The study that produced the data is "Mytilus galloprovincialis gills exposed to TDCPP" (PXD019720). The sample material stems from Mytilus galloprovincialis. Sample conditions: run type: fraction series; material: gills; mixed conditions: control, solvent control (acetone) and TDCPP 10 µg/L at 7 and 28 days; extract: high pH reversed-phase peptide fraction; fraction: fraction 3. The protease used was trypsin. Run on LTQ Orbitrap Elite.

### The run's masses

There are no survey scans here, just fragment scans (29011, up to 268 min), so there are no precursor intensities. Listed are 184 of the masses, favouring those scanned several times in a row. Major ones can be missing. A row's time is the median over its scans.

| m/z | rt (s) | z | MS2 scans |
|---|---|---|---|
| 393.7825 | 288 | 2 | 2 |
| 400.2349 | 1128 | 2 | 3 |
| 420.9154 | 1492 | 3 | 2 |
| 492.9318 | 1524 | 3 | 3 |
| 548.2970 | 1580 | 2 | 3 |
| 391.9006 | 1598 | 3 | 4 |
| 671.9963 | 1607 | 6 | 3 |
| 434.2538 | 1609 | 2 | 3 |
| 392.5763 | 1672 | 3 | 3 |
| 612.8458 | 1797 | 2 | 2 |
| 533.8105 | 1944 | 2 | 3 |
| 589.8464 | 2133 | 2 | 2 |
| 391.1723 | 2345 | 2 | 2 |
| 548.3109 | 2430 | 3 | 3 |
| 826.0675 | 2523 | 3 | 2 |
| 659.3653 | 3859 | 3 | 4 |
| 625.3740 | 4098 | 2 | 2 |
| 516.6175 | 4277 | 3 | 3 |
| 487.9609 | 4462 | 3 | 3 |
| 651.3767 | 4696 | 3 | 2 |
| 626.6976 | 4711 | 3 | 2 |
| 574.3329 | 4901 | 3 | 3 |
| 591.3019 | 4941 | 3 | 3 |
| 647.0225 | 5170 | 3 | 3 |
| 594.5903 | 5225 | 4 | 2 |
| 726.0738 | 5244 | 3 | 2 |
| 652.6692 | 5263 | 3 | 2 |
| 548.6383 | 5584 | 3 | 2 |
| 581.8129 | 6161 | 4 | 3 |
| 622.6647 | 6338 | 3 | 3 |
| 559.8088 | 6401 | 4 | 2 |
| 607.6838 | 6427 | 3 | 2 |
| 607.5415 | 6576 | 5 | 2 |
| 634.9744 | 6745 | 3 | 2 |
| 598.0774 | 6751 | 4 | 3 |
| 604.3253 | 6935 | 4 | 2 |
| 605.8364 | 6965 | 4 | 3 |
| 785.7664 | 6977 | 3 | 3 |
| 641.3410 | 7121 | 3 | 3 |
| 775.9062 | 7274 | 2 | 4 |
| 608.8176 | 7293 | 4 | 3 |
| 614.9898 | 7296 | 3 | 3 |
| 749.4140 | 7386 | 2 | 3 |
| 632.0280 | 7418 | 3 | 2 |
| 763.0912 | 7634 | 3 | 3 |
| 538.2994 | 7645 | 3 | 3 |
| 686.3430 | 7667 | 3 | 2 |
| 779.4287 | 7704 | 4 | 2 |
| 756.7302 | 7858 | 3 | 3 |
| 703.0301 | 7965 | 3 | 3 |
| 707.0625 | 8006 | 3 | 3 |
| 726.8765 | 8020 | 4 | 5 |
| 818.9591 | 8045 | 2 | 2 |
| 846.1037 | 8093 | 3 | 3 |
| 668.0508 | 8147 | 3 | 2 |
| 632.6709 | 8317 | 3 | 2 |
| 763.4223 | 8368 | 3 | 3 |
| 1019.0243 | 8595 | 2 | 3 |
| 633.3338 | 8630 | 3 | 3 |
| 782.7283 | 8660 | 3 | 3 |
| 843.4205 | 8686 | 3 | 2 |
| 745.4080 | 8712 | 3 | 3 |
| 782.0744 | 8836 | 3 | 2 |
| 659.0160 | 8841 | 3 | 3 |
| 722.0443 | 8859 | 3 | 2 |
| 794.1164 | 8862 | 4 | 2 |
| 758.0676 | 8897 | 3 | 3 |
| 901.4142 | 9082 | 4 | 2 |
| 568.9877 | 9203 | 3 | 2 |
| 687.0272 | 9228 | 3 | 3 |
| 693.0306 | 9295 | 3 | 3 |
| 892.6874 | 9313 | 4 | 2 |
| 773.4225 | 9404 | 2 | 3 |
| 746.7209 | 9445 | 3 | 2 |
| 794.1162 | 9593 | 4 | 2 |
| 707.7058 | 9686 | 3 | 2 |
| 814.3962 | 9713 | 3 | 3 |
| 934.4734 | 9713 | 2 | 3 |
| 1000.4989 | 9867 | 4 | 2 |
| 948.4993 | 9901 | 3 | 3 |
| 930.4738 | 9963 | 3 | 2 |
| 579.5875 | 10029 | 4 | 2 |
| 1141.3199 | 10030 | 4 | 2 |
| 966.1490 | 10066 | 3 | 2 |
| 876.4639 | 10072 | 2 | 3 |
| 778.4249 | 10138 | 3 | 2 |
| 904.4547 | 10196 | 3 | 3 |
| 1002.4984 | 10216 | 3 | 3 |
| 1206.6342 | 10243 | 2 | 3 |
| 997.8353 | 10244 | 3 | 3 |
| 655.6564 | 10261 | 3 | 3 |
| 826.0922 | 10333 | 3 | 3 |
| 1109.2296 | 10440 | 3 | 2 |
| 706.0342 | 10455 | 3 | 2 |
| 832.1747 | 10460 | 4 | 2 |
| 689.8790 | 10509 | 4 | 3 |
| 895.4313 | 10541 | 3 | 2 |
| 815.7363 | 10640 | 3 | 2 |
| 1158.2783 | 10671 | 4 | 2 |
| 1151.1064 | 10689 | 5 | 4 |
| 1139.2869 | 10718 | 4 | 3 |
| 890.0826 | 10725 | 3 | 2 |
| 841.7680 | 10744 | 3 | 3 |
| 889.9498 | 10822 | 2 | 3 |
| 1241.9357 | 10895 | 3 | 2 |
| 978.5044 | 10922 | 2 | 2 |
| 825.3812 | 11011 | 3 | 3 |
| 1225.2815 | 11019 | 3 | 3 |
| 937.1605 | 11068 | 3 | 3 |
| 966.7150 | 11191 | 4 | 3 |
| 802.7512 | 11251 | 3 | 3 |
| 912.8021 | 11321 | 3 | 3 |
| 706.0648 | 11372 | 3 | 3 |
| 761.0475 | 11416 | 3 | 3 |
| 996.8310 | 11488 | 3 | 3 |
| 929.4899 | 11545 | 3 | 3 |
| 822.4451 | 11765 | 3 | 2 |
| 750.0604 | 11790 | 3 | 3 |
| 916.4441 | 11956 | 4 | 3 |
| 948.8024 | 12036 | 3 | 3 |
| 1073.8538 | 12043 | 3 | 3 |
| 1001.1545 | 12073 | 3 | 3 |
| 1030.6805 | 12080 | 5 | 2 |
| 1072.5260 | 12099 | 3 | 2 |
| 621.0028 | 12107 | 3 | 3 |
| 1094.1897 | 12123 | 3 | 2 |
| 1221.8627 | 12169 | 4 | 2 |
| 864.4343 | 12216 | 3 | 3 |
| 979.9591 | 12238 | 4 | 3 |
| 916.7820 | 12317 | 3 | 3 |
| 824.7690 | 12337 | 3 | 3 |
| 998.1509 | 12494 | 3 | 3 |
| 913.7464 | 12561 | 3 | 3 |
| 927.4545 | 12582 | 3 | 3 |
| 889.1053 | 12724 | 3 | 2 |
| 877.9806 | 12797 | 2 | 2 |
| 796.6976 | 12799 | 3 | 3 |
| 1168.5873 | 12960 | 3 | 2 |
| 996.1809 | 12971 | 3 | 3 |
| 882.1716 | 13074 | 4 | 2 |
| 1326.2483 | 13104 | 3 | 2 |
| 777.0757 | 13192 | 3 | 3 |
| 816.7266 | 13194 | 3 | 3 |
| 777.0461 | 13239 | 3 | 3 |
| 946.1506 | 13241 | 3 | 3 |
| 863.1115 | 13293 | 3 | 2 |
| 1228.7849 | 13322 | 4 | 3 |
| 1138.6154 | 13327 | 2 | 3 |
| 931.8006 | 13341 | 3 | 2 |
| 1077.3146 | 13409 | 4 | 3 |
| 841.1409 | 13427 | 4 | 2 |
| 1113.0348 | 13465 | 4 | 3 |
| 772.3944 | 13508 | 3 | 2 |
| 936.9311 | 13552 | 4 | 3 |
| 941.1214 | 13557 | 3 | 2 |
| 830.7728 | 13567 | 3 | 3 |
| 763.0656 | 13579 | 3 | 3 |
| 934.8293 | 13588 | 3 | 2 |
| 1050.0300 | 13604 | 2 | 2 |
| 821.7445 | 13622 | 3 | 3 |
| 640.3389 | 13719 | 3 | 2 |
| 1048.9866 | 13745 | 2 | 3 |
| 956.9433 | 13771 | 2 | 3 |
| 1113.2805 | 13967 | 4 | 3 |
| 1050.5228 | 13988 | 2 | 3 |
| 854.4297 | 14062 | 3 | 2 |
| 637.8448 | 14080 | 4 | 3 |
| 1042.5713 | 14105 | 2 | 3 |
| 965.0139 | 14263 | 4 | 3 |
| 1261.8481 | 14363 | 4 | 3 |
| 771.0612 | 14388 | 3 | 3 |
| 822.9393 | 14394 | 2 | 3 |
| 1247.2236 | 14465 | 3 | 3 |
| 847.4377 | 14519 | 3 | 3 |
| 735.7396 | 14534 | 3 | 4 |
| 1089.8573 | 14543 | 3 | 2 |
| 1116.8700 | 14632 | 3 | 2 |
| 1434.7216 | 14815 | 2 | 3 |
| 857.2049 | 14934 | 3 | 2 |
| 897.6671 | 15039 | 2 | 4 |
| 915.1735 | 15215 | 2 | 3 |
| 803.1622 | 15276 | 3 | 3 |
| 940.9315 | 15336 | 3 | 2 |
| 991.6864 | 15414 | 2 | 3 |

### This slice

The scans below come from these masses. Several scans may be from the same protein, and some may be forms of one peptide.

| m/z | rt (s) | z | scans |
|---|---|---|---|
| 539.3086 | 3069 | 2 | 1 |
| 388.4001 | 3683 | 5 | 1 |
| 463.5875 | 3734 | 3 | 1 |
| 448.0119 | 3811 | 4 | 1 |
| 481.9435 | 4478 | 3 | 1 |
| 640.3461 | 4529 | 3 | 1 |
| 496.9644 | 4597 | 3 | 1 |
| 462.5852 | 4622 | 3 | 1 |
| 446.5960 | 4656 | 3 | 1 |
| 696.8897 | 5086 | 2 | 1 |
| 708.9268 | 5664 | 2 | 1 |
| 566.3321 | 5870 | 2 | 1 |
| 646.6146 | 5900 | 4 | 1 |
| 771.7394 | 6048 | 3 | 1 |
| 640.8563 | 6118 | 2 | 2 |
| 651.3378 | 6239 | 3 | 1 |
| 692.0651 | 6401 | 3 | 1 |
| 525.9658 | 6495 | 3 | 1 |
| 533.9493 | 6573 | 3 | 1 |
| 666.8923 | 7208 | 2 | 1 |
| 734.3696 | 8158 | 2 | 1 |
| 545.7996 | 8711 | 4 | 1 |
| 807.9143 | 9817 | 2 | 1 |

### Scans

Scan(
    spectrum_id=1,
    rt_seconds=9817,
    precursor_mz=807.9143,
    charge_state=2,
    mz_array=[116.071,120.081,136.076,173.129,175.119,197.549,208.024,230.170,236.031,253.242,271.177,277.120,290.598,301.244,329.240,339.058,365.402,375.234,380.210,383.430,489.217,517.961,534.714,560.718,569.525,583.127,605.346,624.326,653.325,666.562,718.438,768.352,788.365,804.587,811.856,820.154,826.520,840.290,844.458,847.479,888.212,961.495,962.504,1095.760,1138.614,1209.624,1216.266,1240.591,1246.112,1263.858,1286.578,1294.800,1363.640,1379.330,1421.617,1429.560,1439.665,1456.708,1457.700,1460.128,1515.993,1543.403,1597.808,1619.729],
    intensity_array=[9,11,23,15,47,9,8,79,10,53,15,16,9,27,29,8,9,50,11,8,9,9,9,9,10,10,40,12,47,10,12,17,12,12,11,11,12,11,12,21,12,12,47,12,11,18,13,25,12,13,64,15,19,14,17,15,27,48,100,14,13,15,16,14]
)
Potential peptides:
1. (tmt)-VFELEDYDSLR [99%]
Protein: VWFA domain-containing protein (MGAL_10B053114, A0A8B6EJF4)
Peaks accounted for: 230.17 [cleaved tag], 1286.58 [y10], 375.23 [y3], 653.33 [y5], 175.12 [y1], 962.50 [b6], 605.35 [b3], 329.24 [b1], 301.24 [a1], 1240.59 [b8], 136.08 [imm(Y)], 847.48 [b5], 768.35 [y6], 271.18 [y2-NH3], 718.44 [b4], 120.08 [imm(F)]

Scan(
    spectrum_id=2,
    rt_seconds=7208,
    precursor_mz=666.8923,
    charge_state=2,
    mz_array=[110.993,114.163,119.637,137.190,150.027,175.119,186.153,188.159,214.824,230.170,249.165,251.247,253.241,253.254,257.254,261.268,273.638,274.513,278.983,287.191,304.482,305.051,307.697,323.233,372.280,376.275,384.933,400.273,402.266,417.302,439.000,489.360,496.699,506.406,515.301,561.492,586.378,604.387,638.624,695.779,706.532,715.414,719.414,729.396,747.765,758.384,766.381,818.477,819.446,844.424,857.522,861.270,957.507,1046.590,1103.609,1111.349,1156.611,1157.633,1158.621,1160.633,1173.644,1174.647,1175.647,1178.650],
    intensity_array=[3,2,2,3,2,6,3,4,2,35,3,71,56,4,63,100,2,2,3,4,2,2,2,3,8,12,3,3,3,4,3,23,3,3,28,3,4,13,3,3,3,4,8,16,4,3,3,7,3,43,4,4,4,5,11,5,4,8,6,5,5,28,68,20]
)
Potential peptides:
1. (tmt)-GLDVDDIK(tmt) [99%]
Protein: RNA helicase (AM593_04295, A0A3L5TU64)
Peaks accounted for: 844.42 [b6], 230.17 [cleaved tag], 515.30 [b3], 489.36 [y2], 729.40 [b5], 604.39 [y3], 376.28 [y1], 719.41 [y4], 372.28 [a2], 818.48 [y5], 1046.59 [y7], 287.19 [b1], 957.51 [b7], 586.38 [y3-H2O], 400.27 [b2]

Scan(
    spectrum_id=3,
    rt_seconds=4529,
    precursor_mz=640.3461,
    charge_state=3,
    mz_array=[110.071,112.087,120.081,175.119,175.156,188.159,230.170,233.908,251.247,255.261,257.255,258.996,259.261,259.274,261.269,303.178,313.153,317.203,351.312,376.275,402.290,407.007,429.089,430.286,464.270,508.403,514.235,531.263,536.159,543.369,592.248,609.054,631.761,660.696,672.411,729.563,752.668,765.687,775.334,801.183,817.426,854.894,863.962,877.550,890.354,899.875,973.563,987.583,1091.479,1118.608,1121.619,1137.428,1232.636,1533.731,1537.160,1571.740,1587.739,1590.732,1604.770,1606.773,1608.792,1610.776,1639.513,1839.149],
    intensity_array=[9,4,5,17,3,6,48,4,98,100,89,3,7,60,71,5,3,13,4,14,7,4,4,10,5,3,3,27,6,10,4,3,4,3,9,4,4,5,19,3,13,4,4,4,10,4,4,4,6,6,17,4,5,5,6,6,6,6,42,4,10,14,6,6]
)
Potential peptides:
1. (tmt)-SLLEK(tmt)DEDNNQR [99%]
Protein: C-type lectin domain-containing protein (MGAL_10B040715, A0A8B6CUX6)
Peaks accounted for: 230.17 [cleaved tag], 531.26 [y4], 775.33 [y6], 175.12 [y1], 317.20 [b1], 890.35 [y7], 543.37 [b3], 430.29 [b2], 672.41 [b4], 402.29 [a2], 303.18 [y2], 112.09 [imm(R-NH3)], 863.96 [b11-H2O 2+], 514.24 [y4-NH3]

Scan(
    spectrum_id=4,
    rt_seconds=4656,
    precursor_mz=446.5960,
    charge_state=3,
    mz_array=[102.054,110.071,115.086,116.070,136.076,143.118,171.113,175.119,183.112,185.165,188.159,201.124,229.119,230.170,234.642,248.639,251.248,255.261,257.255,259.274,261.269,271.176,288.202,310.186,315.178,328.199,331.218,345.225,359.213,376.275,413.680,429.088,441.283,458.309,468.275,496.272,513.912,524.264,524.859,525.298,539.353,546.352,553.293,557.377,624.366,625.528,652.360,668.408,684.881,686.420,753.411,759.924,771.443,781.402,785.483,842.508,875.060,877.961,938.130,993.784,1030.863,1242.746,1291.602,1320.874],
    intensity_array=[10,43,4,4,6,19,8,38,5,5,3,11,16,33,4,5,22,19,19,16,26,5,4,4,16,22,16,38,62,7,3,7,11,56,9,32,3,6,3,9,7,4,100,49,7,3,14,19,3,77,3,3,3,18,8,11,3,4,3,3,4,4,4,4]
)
Potential peptides:
1. (tmt)-EHGVEVIGIR [99%]
Protein: Fibronectin type-III domain-containing protein (MGAL_10B018343, A0A8B6G0F8)
Peaks accounted for: 553.29 [b3], 686.42 [y6], 359.21 [b1], 458.31 [y4], 557.38 [y5], 110.07 [imm(H)], 345.23 [y3], 175.12 [y1], 230.17 [cleaved tag], 496.27 [b2], 328.20 [y3-NH3], 143.12 [int IG-CO], 668.41 [y6-H2O], 781.40 [b5], 229.12 [int VE], 331.22 [a1], 652.36 [b4], 842.51 [y8], 441.28 [y4-NH3], 201.12 [int VE-CO], 102.05 [imm(E)], 468.28 [a2], 525.30 [a3], 171.11 [int IG], 785.48 [y7], 624.37 [a4], 248.64 [b2 2+], 271.18 [y2-NH3], 288.20 [y2], 753.41 [a5]

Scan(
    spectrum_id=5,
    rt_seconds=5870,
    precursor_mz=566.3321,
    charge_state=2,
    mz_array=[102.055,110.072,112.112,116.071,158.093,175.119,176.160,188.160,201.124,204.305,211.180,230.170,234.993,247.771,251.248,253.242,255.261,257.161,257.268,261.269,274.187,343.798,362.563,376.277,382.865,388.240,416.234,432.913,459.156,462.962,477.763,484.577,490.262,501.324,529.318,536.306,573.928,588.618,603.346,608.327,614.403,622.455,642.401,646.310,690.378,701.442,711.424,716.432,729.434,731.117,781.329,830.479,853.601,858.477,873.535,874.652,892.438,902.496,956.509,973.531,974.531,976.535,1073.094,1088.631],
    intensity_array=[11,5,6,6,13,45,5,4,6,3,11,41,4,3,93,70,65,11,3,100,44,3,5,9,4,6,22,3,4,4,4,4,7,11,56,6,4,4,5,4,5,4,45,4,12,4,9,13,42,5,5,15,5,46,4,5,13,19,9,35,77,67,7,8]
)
Potential peptides:
1. (tmt)-GELLSEVR [99%]
Protein: Axonemal dynein light chain domain-containing protein 1 (MGAL_10B013181, A0A8B6EFB5)
Peaks accounted for: 529.32 [b3], 858.48 [b6], 175.12 [y1], 642.40 [b4], 274.19 [y2], 729.43 [b5], 230.17 [cleaved tag], 416.23 [b2], 830.48 [a6], 716.43 [y6], 158.09 [y1-NH3], 257.16 [y2-NH3], 501.32 [a3], 102.06 [imm(E)], 711.42 [b5-H2O], 490.26 [y4], 388.24 [a2], 614.40 [a4], 603.35 [y5], 701.44 [a5]

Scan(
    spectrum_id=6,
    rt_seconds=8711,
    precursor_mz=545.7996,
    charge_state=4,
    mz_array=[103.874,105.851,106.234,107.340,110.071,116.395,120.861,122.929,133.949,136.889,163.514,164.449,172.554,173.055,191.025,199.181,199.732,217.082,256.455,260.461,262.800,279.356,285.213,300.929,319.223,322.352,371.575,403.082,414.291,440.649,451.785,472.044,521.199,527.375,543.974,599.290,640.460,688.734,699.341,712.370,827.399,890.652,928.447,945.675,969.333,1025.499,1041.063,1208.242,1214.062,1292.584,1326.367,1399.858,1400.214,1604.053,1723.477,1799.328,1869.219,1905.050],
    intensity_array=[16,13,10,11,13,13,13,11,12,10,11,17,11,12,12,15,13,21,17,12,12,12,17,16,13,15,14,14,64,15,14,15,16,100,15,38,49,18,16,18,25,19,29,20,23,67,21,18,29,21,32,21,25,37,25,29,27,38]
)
Potential peptides:
1. (tmt)-IAIIITDGEPTDIDATHR [90%]
Protein: VWFA domain-containing protein (MGAL_10B053114, A0A8B6EJF4)
Peaks accounted for: 527.38 [b3], 1025.50 [y9], 414.29 [b2], 640.46 [b4], 599.29 [y5], 928.45 [y8], 827.40 [y7], 712.37 [y6], 110.07 [imm(H)]

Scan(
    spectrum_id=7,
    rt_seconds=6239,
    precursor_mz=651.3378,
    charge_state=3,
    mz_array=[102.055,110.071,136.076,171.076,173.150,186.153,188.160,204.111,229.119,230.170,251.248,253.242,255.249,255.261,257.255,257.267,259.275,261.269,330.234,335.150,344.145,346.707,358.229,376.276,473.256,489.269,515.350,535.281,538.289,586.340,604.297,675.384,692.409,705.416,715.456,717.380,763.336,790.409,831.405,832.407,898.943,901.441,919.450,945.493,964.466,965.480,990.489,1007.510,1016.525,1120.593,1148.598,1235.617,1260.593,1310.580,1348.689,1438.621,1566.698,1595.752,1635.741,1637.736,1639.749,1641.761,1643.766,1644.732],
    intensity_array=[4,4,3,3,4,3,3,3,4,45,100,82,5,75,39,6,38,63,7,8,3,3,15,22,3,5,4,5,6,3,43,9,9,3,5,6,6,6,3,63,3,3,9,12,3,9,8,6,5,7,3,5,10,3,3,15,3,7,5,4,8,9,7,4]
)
Potential peptides:
1. (tmt)-QMDIDLAEDC(cam)RK(tmt) [99%]
Protein: Amine oxidase domain-containing protein (MGAL_10B084711, A0A8B6G0C0)
Peaks accounted for: 832.41 [b5], 230.17 [cleaved tag], 604.30 [b3], 376.28 [y1], 358.23 [b1], 945.49 [b6], 1260.59 [b9], 919.45 [y5-NH3], 692.41 [y3], 675.38 [y3-NH3], 990.49 [y6-NH3], 330.23 [a1], 1120.59 [y7], 790.41 [y4-NH3], 717.38 [b4], 1007.51 [y6], 1235.62 [y8], 489.27 [b2], 1016.53 [b7], 102.06 [imm(E)], 515.35 [y2-NH3], 1348.69 [y9], 344.15 [int DID], 346.71 [y3 2+]

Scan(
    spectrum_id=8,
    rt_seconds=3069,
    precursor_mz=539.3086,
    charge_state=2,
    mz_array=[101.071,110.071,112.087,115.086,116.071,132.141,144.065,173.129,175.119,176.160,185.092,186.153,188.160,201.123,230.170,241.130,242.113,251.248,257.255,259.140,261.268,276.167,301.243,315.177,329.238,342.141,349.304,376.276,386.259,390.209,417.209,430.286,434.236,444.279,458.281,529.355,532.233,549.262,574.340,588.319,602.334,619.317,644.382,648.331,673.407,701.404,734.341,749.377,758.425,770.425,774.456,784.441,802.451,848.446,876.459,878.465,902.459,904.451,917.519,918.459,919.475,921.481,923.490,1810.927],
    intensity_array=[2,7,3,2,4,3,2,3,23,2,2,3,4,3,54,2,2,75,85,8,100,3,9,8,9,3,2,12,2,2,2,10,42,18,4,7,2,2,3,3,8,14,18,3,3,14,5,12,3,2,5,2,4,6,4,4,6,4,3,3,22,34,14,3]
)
Potential peptides:
1. (tmt)-VTVDGTTR [99%]
Protein: Neurexin (MGAL_10B038868, A0A8B6DK71)
Peaks accounted for: 230.17 [cleaved tag], 434.24 [y4], 175.12 [y1], 644.38 [b4], 701.40 [b5], 749.38 [y7], 430.29 [b2], 301.24 [a1], 329.24 [b1], 259.14 [y2-NH3], 529.36 [b3], 774.46 [a6], 802.45 [b6], 112.09 [imm(R-NH3)], 276.17 [y2], 673.41 [a5], 648.33 [y6], 784.44 [b6-H2O], 417.21 [y4-NH3], 549.26 [y5], 532.23 [y5-NH3]

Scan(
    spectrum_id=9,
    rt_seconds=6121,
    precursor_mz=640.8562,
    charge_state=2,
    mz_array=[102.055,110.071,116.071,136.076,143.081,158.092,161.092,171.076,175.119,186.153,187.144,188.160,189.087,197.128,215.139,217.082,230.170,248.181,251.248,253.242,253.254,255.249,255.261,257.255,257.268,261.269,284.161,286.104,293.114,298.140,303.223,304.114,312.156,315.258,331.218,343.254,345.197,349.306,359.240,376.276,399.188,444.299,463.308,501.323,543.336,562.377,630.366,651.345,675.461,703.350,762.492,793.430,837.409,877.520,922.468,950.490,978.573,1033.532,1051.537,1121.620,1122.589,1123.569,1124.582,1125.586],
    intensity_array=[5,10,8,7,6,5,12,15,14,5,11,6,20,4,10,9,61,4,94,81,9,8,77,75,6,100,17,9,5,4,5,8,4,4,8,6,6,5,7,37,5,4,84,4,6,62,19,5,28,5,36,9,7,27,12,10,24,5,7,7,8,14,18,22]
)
Potential peptides:
1. (tmt)-TIGEYEALR [90%]
Protein: Uncharacterized protein (MGAL_10B091031, A0A8B6BW23)
Peaks accounted for: 230.17 [cleaved tag], 630.37 [b4], 175.12 [y1], 922.47 [b6], 950.49 [y8], 793.43 [b5], 331.22 [b1], 837.41 [y7], 359.24 [y3], 136.08 [imm(Y)], 651.35 [y5], 102.06 [imm(E)], 158.09 [y1-NH3], 303.22 [a1], 444.30 [b2], 501.32 [b3]

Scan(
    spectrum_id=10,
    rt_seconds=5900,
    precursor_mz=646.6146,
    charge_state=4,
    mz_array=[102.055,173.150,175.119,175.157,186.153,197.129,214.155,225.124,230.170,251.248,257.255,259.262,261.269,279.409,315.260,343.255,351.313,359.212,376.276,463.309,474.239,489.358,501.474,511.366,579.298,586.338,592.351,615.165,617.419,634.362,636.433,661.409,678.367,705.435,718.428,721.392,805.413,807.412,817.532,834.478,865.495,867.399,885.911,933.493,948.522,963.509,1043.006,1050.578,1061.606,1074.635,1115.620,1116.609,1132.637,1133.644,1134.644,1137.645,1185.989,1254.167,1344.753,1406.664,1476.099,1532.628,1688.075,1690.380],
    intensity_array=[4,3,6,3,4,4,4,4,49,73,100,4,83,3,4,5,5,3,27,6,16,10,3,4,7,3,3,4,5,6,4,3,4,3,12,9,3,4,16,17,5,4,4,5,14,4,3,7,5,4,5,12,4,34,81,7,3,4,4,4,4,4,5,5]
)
Potential peptides:
1. (tmt)-EK(tmt)MDATEK(tmt)ELSEEK(tmt) [99%]
Protein: Malate dehydrogenase (MGAL_10B049307, Q3S892)
Peaks accounted for: 230.17 [cleaved tag], 376.28 [y1], 834.48 [y5], 1116.61 [b6-H2O], 721.39 [y4], 634.36 [y3], 102.06 [imm(E)], 963.51 [y6], 359.21 [b1]

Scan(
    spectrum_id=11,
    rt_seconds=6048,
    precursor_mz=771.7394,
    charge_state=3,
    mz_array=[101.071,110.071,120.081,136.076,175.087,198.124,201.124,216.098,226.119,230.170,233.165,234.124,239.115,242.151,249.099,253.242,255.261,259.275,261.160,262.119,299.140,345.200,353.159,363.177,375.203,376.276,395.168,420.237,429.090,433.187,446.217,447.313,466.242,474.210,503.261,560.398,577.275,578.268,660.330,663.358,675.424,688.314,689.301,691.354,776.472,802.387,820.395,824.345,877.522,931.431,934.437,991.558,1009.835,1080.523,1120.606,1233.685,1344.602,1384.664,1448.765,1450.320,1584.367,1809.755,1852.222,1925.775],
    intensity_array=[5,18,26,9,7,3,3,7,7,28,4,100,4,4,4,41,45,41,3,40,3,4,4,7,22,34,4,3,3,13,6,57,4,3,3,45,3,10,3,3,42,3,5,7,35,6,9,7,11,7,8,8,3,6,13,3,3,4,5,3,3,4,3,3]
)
Potential peptides:
1. NFIQPQHTNIENTTDLAK(tmt) [99%]
Protein: Amine oxidase domain-containing protein (MGAL_10B084711, A0A8B6G0C0)
Peaks accounted for: 234.12 [a2], 447.31 [y2], 560.40 [y3], 675.42 [y4], 262.12 [b2], 776.47 [y5], 376.28 [y1], 230.17 [cleaved tag], 120.08 [imm(F)], 375.20 [b3], 110.07 [imm(H)], 1120.61 [y8], 877.52 [y6], 578.27 [int PQHTN], 991.56 [y7], 226.12 [int QP], 363.18 [int PQH], 216.10 [int TN], 691.35 [int PQHTNI], 1080.52 [b9], 101.07 [imm(Q)], 239.12 [int HT], 353.16 [int HTN], 233.17 [int FI-CO], 466.24 [int HTNI], 242.15 [int IQ], 1233.69 [y9], 261.16 [int FI], 198.12 [int QP-CO], 503.26 [b4]

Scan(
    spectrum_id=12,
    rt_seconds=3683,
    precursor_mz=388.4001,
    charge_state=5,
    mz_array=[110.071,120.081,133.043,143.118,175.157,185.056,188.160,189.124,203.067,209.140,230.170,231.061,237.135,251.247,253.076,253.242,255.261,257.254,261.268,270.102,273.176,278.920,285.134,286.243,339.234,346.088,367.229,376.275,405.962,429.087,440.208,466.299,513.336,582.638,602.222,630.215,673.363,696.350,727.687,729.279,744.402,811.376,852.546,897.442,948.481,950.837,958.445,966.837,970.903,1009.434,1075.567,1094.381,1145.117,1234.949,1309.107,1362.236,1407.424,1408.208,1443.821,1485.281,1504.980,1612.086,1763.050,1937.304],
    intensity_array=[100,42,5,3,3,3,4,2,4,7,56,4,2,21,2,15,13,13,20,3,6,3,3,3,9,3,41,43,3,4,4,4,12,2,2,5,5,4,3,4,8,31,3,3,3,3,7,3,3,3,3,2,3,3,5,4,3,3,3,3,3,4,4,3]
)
Potential peptides:
1. (tmt)-HVDDDFHVAC(cam)HK(tmt) [99%]
Protein: Fibronectin type-III domain-containing protein (MGAL_10B018343, A0A8B6G0F8)
Peaks accounted for: 110.07 [imm(H)], 230.17 [cleaved tag], 376.28 [y1], 120.08 [imm(F)], 367.23 [b1], 811.38 [b5], 513.34 [y2], 339.23 [a1], 744.40 [y4], 958.45 [b6], 209.14 [int HV-CO], 133.04 [imm(C(cam))], 673.36 [y3], 203.07 [int DD-CO], 696.35 [b4], 466.30 [b2], 231.06 [int DD], 346.09 [int DDD], 285.13 [int FH], 237.14 [int HV]

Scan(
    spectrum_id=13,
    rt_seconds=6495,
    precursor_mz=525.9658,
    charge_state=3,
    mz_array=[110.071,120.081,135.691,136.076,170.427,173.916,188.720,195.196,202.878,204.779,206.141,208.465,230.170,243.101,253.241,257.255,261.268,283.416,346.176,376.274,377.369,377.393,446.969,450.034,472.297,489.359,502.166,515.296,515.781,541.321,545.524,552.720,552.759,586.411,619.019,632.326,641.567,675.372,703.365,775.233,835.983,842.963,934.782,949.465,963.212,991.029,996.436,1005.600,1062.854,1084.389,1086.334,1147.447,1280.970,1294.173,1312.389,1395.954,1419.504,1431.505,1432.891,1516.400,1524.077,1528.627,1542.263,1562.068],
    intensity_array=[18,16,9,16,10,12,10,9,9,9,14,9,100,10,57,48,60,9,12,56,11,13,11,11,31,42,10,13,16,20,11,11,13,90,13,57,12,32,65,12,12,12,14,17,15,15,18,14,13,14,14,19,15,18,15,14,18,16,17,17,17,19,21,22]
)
Potential peptides:
1. (tmt)-ELC(cam)AATDPIK(tmt) [99%]
Protein: NADP-dependent oxidoreductase domain-containing protein (MGAL_10B014845, A0A8B6GIM7)
Peaks accounted for: 230.17 [cleaved tag], 586.41 [y3], 703.37 [b4], 632.33 [b3], 376.27 [y1], 489.36 [y2], 675.37 [a4], 472.30 [b2]

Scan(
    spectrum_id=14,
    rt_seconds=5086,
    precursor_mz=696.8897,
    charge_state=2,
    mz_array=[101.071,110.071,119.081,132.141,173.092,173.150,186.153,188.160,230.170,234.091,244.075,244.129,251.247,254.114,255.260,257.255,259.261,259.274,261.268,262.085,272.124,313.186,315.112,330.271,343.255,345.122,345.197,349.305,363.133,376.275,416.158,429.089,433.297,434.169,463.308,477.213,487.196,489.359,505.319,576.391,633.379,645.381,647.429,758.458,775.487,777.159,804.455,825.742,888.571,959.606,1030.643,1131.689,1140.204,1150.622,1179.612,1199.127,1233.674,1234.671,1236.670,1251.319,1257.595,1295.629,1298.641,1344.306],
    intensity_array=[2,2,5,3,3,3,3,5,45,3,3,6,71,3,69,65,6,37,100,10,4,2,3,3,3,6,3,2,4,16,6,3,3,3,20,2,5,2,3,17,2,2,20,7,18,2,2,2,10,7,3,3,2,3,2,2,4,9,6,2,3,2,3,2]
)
Potential peptides:
1. TC(cam)TAAIQAISK(tmt) [99%]
Protein: VWFA domain-containing protein (MGAL_10B053114, A0A8B6EJF4)
Peaks accounted for: 230.17 [cleaved tag], 647.43 [y4], 463.31 [y2], 775.49 [y5], 576.39 [y3], 376.28 [y1], 888.57 [y6], 262.09 [b2], 758.46 [y5-NH3], 959.61 [y7], 416.16 [b4-H2O], 345.12 [b3-H2O], 244.13 [int TAA], 487.20 [b5-H2O], 363.13 [b3], 234.09 [a2], 1131.69 [y9], 1030.64 [y8], 244.08 [b2-H2O], 434.17 [b4], 313.19 [int AIQ], 101.07 [imm(Q)]

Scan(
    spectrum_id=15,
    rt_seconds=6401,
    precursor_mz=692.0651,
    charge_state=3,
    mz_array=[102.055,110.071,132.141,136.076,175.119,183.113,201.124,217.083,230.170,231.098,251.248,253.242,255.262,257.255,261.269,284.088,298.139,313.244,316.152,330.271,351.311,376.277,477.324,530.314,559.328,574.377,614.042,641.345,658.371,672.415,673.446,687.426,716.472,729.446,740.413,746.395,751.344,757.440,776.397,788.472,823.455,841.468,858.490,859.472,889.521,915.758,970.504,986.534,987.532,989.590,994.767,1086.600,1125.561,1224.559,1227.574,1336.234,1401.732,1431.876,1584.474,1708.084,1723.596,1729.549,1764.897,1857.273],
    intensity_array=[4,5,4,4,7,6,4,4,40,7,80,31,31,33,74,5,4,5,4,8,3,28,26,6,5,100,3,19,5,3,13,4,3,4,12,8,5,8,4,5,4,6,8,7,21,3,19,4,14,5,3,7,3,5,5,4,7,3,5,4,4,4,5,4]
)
Potential peptides:
1. QGDK(tmt)VTEVVTDVPTK(tmt) [99%]
Protein: Copper transport protein ATOX1 (MGAL_10B009303, A0A8B6D2Y5)
Peaks accounted for: 574.38 [y3], 230.17 [cleaved tag], 376.28 [y1], 477.32 [y2], 889.52 [y6], 641.35 [b4-NH3], 970.50 [b7-NH3], 987.53 [b7], 673.45 [y4], 740.41 [b5-NH3], 858.49 [b6], 757.44 [b5], 1401.73 [b11], 1086.60 [b8], 841.47 [b6-NH3], 530.31 [int GDK(tmt)], 284.09 [b3-NH3], 658.37 [b4], 788.47 [y5], 298.14 [int VTD-H2O], 687.43 [int K(tmt)VTE], 102.06 [imm(E)], 316.15 [int VTD], 729.45 [a5]

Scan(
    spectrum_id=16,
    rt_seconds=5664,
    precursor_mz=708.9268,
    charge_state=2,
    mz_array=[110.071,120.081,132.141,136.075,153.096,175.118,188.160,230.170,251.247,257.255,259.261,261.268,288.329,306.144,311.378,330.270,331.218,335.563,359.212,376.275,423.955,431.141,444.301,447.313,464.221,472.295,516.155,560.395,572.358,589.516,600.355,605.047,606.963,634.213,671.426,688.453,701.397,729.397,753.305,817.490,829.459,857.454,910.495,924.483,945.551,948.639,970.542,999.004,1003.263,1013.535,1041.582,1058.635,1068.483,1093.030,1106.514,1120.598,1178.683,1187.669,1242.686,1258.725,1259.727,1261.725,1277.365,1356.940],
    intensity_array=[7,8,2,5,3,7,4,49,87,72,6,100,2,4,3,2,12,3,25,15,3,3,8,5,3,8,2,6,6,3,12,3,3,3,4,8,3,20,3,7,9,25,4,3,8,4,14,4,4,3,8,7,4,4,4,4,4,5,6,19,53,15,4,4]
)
Potential peptides:
1. (tmt)-ELQEQLAK(tmt) [99%]
Protein: UBX domain-containing protein (MGAL_10B046243, A0A8B6HBE5)
Peaks accounted for: 230.17 [cleaved tag], 857.45 [b5], 359.21 [b1], 729.40 [b4], 376.28 [y1], 970.54 [b6], 331.22 [a1], 600.36 [b3], 829.46 [a5], 1041.58 [b7], 945.55 [y6], 444.30 [a2], 688.45 [y4], 472.30 [b2], 1058.64 [y7], 817.49 [y5], 560.40 [y3], 572.36 [a3], 447.31 [y2], 671.43 [y4-NH3], 701.40 [a4]

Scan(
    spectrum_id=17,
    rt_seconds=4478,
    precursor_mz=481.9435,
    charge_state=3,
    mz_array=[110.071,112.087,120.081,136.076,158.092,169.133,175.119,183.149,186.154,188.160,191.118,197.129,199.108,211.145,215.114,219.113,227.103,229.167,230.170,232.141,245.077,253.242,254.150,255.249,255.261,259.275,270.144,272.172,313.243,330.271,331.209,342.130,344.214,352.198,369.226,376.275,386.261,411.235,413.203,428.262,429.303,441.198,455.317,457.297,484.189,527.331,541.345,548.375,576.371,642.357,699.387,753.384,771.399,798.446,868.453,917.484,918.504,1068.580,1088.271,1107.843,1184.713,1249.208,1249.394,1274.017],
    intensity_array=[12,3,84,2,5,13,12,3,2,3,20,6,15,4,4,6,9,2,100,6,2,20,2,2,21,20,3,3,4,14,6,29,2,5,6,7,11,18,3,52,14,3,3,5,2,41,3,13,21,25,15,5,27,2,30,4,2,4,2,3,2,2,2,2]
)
Potential peptides:
1. FAK(tmt)PEDVPVGR [99%]
Protein: NADP-dependent oxidoreductase domain-containing protein (MGAL_10B014845, A0A8B6GIM7)
Peaks accounted for: 230.17 [cleaved tag], 120.08 [imm(F)], 428.26 [y4], 527.33 [y5], 868.45 [y8], 342.13 [int PED], 771.40 [y7], 642.36 [y6], 576.37 [b3], 191.12 [a2], 411.24 [y4-NH3], 199.11 [int PE-CO], 699.39 [int K(tmt)PED], 429.30 [int AK(tmt)], 169.13 [int VP-CO], 548.38 [a3], 175.12 [y1], 227.10 [int PE], 219.11 [b2], 331.21 [y3], 197.13 [int VP], 232.14 [y2], 753.38 [y7-H2O], 158.09 [y1-NH3], 215.11 [y2-NH3], 455.32 [int K(tmt)P], 441.20 [int PEDV], 112.09 [imm(R-NH3)], 245.08 [int ED], 254.15 [int PVG]

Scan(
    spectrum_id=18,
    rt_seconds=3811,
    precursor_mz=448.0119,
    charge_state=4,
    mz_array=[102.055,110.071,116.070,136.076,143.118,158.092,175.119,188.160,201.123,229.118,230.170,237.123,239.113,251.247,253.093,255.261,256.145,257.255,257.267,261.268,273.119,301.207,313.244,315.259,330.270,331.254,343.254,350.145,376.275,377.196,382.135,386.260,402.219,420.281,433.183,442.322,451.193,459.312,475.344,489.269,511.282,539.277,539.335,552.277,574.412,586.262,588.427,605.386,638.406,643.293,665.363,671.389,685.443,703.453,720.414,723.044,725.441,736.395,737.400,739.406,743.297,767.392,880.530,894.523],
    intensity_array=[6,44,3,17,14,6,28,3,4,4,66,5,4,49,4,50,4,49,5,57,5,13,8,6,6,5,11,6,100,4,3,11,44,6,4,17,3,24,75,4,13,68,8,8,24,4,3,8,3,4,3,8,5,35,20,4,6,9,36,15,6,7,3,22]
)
Potential peptides:
1. TK(tmt)PDHTYEIVK(tmt) [99%]
Protein: Malate dehydrogenase (MGAL_10B049307, Q3S892)
Peaks accounted for: 376.28 [y1], 475.34 [y2], 230.17 [cleaved tag], 110.07 [imm(H)], 459.31 [b2], 136.08 [imm(Y)], 671.39 [b4], 539.34 [b3-NH3], 743.30 [int PDHTYE], 350.15 [int PDH], 102.06 [imm(E)], 451.19 [int PDHT], 588.43 [y3], 880.53 [y5]

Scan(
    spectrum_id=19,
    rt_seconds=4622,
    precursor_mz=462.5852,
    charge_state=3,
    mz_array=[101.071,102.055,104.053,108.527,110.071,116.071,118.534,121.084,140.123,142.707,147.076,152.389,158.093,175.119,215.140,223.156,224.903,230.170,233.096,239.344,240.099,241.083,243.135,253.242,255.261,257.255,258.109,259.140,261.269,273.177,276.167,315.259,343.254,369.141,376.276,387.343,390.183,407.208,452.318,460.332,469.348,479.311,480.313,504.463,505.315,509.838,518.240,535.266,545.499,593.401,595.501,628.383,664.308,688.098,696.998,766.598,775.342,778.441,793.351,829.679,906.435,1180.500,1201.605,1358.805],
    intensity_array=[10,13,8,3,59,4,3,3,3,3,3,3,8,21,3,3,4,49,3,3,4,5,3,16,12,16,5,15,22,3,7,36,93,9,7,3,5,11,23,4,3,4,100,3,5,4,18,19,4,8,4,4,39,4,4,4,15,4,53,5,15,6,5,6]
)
Potential peptides:
1. (tmt)-LHLEEQMTR [99%]
Protein: Myosin XVIII (MGAL_10B019248, A0A8B6FHP7)
Peaks accounted for: 480.31 [b2], 343.25 [b1], 110.07 [imm(H)], 793.35 [y6], 230.17 [cleaved tag], 664.31 [y5], 315.26 [a1], 452.32 [a2], 175.12 [y1], 535.27 [y4], 518.24 [y4-NH3], 906.44 [y7], 775.34 [y6-H2O], 259.14 [y2-NH3], 102.06 [imm(E)], 407.21 [y3], 101.07 [imm(Q)], 593.40 [b3], 104.05 [imm(M)], 158.09 [y1-NH3], 276.17 [y2], 258.11 [int EQ], 390.18 [y3-NH3], 240.10 [int EQ-H2O], 215.14 [int LE-CO], 233.10 [int MT], 243.14 [int LE]

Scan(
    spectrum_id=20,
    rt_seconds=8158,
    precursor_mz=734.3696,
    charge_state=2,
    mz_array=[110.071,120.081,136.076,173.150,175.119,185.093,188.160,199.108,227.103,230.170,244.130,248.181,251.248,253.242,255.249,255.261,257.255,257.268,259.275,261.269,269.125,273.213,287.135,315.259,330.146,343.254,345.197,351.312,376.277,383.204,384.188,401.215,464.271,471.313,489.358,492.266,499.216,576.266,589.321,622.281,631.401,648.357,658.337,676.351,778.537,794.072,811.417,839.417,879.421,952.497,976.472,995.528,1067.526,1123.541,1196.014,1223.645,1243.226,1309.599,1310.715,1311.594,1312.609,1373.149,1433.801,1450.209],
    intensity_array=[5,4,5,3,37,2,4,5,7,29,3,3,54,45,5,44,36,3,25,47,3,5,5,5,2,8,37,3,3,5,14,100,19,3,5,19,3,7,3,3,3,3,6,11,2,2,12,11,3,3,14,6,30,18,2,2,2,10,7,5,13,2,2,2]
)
Potential peptides:
1. (tmt)-DFPSYLDPER [99%]
Protein: Uncharacterized protein (MGAL_10B026103, A0A8B6G582)
Peaks accounted for: 401.22 [y3], 175.12 [y1], 345.20 [b1], 1067.53 [b7], 230.17 [cleaved tag], 492.27 [b2], 464.27 [a2], 1123.54 [y9], 384.19 [y3-NH3], 976.47 [y8], 811.42 [a5], 839.42 [b5], 676.35 [b4], 227.10 [int PE], 576.27 [int PSYLD], 658.34 [b4-H2O], 287.14 [y2-NH3], 199.11 [int PE-CO], 136.08 [imm(Y)], 383.20 [y3-H2O], 120.08 [imm(F)], 952.50 [b6], 648.36 [a4], 499.22 [y4-NH3], 879.42 [y7], 589.32 [b3], 185.09 [int PS]

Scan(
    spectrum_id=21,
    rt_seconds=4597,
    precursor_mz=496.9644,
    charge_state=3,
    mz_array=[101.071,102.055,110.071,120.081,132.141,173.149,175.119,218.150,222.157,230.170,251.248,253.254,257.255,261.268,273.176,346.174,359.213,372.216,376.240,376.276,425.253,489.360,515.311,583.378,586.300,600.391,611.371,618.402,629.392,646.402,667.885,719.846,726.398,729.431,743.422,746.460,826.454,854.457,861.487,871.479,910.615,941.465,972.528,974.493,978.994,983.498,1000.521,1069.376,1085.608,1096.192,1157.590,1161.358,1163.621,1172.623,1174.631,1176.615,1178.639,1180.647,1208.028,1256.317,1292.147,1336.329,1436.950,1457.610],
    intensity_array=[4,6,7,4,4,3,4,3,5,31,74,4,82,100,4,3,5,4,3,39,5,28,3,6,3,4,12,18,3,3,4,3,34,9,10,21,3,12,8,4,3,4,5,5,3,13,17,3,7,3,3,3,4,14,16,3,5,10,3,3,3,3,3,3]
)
Potential peptides:
1. (tmt)-ERLDQELK(tmt) [99%]
Protein: Small ribosomal subunit protein uS4 (MGAL_10B044863, A0A8B6H5I1)
Peaks accounted for: 376.28 [y1], 726.40 [b4-NH3], 230.17 [cleaved tag], 489.36 [y2], 746.46 [y4], 618.40 [y3], 1000.52 [b6], 983.50 [b6-NH3], 611.37 [b3-NH3], 854.46 [b5-NH3], 743.42 [b4], 729.43 [y4-NH3], 861.49 [y5], 102.06 [imm(E)], 972.53 [a6], 359.21 [b1], 101.07 [imm(Q)], 871.48 [b5], 600.39 [y3-H2O], 372.22 [b4 2+], 515.31 [b2]

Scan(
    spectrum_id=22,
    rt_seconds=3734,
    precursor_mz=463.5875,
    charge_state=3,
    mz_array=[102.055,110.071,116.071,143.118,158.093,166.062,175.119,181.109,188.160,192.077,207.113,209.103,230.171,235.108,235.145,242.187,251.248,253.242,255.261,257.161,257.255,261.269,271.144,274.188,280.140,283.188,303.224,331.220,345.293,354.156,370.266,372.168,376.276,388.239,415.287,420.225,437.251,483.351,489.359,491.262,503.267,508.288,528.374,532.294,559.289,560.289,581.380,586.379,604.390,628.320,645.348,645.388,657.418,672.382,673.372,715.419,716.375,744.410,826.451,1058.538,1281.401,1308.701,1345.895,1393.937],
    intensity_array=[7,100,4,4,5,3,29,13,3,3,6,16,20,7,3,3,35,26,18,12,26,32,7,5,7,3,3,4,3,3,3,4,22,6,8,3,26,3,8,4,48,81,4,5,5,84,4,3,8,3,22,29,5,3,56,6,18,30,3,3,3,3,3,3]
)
Potential peptides:
1. (tmt)-TGDGLAHAYVR [99%]
Protein: Leucine-rich repeat-containing protein 23 (MGAL_10B078469, A0A8B6G4D5)
Peaks accounted for: 110.07 [imm(H)], 560.29 [b4], 508.29 [y4], 673.37 [b5], 503.27 [b3], 744.41 [b6], 175.12 [y1], 437.25 [y3], 645.35 [y5], 230.17 [cleaved tag], 209.10 [int AH], 181.11 [int AH-CO], 257.16 [y2-NH3], 235.11 [int AY], 280.14 [int AHA], 207.11 [int AY-CO], 388.24 [b2], 274.19 [y2], 158.09 [y1-NH3], 532.29 [a4], 491.26 [y4-NH3], 372.17 [int HAY], 331.22 [b1], 1058.54 [y10], 628.32 [y5-NH3], 303.22 [a1], 420.23 [y3-NH3]

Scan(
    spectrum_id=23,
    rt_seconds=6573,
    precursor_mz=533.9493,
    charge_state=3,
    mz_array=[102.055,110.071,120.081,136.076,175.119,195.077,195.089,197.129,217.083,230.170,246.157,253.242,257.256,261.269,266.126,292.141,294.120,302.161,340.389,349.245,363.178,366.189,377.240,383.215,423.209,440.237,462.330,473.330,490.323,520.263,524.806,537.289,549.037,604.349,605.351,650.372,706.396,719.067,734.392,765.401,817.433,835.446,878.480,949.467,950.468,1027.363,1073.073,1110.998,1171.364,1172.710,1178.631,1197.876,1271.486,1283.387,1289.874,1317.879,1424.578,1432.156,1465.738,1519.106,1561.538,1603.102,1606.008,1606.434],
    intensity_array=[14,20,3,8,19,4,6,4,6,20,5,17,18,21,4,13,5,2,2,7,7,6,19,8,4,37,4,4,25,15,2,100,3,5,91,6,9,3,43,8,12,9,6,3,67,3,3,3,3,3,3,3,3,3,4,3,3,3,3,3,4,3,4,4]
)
Potential peptides:
1. (tmt)-FLDETDLPGHAR [99%]
Protein: DNA damage-inducible protein 1 (MGAL_10B029924, A0A8B6DRG1)
Peaks accounted for: 537.29 [y5], 605.35 [b3], 950.47 [b6], 734.39 [b4], 440.24 [y4], 490.32 [b2], 110.07 [imm(H)], 230.17 [cleaved tag], 175.12 [y1], 377.24 [b1], 520.26 [y5-NH3], 102.06 [imm(E)], 292.14 [int PGH], 817.43 [b5-H2O], 706.40 [a4], 835.45 [b5], 765.40 [y7], 383.22 [y3], 363.18 [int PGHA], 349.25 [a1], 650.37 [y6], 366.19 [y3-NH3], 195.09 [int GH], 217.08 [int TD], 246.16 [y2], 423.21 [y4-NH3], 462.33 [a2], 266.13 [int GHA], 120.08 [imm(F)]

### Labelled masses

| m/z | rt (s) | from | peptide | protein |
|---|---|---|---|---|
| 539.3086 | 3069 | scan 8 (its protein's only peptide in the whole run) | (tmt)-VTVDGTTR | Neurexin (A0A8B6DK71) (rests on one peptide) |
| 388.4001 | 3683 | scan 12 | (tmt)-HVDDDFHVAC(cam)HK(tmt) | Fibronectin type-III domain-containing protein (A0A8B6G0F8) |
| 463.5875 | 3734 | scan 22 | (tmt)-TGDGLAHAYVR | Leucine-rich repeat-containing protein 23 (A0A8B6G4D5) |
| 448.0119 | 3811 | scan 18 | TK(tmt)PDHTYEIVK(tmt) | Malate dehydrogenase (Q3S892) |
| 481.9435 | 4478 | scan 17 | FAK(tmt)PEDVPVGR | NADP-dependent oxidoreductase domain-containing protein (A0A8B6GIM7) |
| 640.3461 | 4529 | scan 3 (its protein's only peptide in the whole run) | (tmt)-SLLEK(tmt)DEDNNQR | C-type lectin domain-containing protein (A0A8B6CUX6) (rests on one peptide) |
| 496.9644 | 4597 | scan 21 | (tmt)-ERLDQELK(tmt) | Small ribosomal subunit protein uS4 (A0A8B6H5I1) |
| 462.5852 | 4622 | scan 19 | (tmt)-LHLEEQMTR | Myosin XVIII (A0A8B6FHP7) |
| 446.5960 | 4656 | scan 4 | (tmt)-EHGVEVIGIR | Fibronectin type-III domain-containing protein (A0A8B6G0F8) |
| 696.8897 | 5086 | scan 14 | TC(cam)TAAIQAISK(tmt) | VWFA domain-containing protein (A0A8B6EJF4) |
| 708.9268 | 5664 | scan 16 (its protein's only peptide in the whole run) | (tmt)-ELQEQLAK(tmt) | UBX domain-containing protein (A0A8B6HBE5) (rests on one peptide) |
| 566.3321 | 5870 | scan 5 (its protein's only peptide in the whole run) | (tmt)-GELLSEVR | Axonemal dynein light chain domain-containing protein 1 (A0A8B6EFB5) (rests on one peptide) |
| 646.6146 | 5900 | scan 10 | (tmt)-EK(tmt)MDATEK(tmt)ELSEEK(tmt) | Malate dehydrogenase (Q3S892) |
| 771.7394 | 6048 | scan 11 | NFIQPQHTNIENTTDLAK(tmt) | Amine oxidase domain-containing protein (A0A8B6G0C0) |
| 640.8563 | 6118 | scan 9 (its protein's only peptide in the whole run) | (tmt)-TIGEYEALR | Uncharacterized protein (A0A8B6BW23) (rests on one peptide) |
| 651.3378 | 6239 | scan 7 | (tmt)-QMDIDLAEDC(cam)RK(tmt) | Amine oxidase domain-containing protein (A0A8B6G0C0) |
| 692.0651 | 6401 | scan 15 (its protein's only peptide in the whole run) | QGDK(tmt)VTEVVTDVPTK(tmt) | Copper transport protein ATOX1 (A0A8B6D2Y5) (rests on one peptide) |
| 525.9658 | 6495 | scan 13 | (tmt)-ELC(cam)AATDPIK(tmt) | NADP-dependent oxidoreductase domain-containing protein (A0A8B6GIM7) |
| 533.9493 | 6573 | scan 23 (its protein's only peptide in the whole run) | (tmt)-FLDETDLPGHAR | DNA damage-inducible protein 1 (A0A8B6DRG1) (rests on one peptide) |
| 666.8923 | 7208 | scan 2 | (tmt)-GLDVDDIK(tmt) | RNA helicase (A0A3L5TU64) |
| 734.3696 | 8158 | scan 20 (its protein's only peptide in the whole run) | (tmt)-DFPSYLDPER | Uncharacterized protein (A0A8B6G582) (rests on one peptide) |
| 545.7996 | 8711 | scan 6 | (tmt)-IAIIITDGEPTDIDATHR | VWFA domain-containing protein (A0A8B6EJF4) |
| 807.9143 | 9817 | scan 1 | (tmt)-VFELEDYDSLR | VWFA domain-containing protein (A0A8B6EJF4) |

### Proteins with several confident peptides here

- Scans 1, 6 and 14: 3 peptides of VWFA domain-containing protein (MGAL_10B053114, A0A8B6EJF4). These scans cover residues 185-195, 341-358 and 416-426 of its 432 residues.
- Scans 4 and 12: 2 peptides of Fibronectin type-III domain-containing protein (MGAL_10B018343, A0A8B6G0F8). These scans cover residues 786-795 and 930-941 of its 2164 residues.
- Scans 7 and 11: 2 peptides of Amine oxidase domain-containing protein (MGAL_10B084711, A0A8B6G0C0). These scans cover residues 334-351 and 401-412 of its 583 residues.
- Scans 10 and 18: 2 peptides of Malate dehydrogenase (MGAL_10B049307, Q3S892). These scans cover residues 291-301 and 311-324 of its 333 residues.
- Scans 13 and 17: 2 peptides of NADP-dependent oxidoreductase domain-containing protein (MGAL_10B014845, A0A8B6GIM7). These scans cover residues 40-50 and 136-145 of its 162 residues.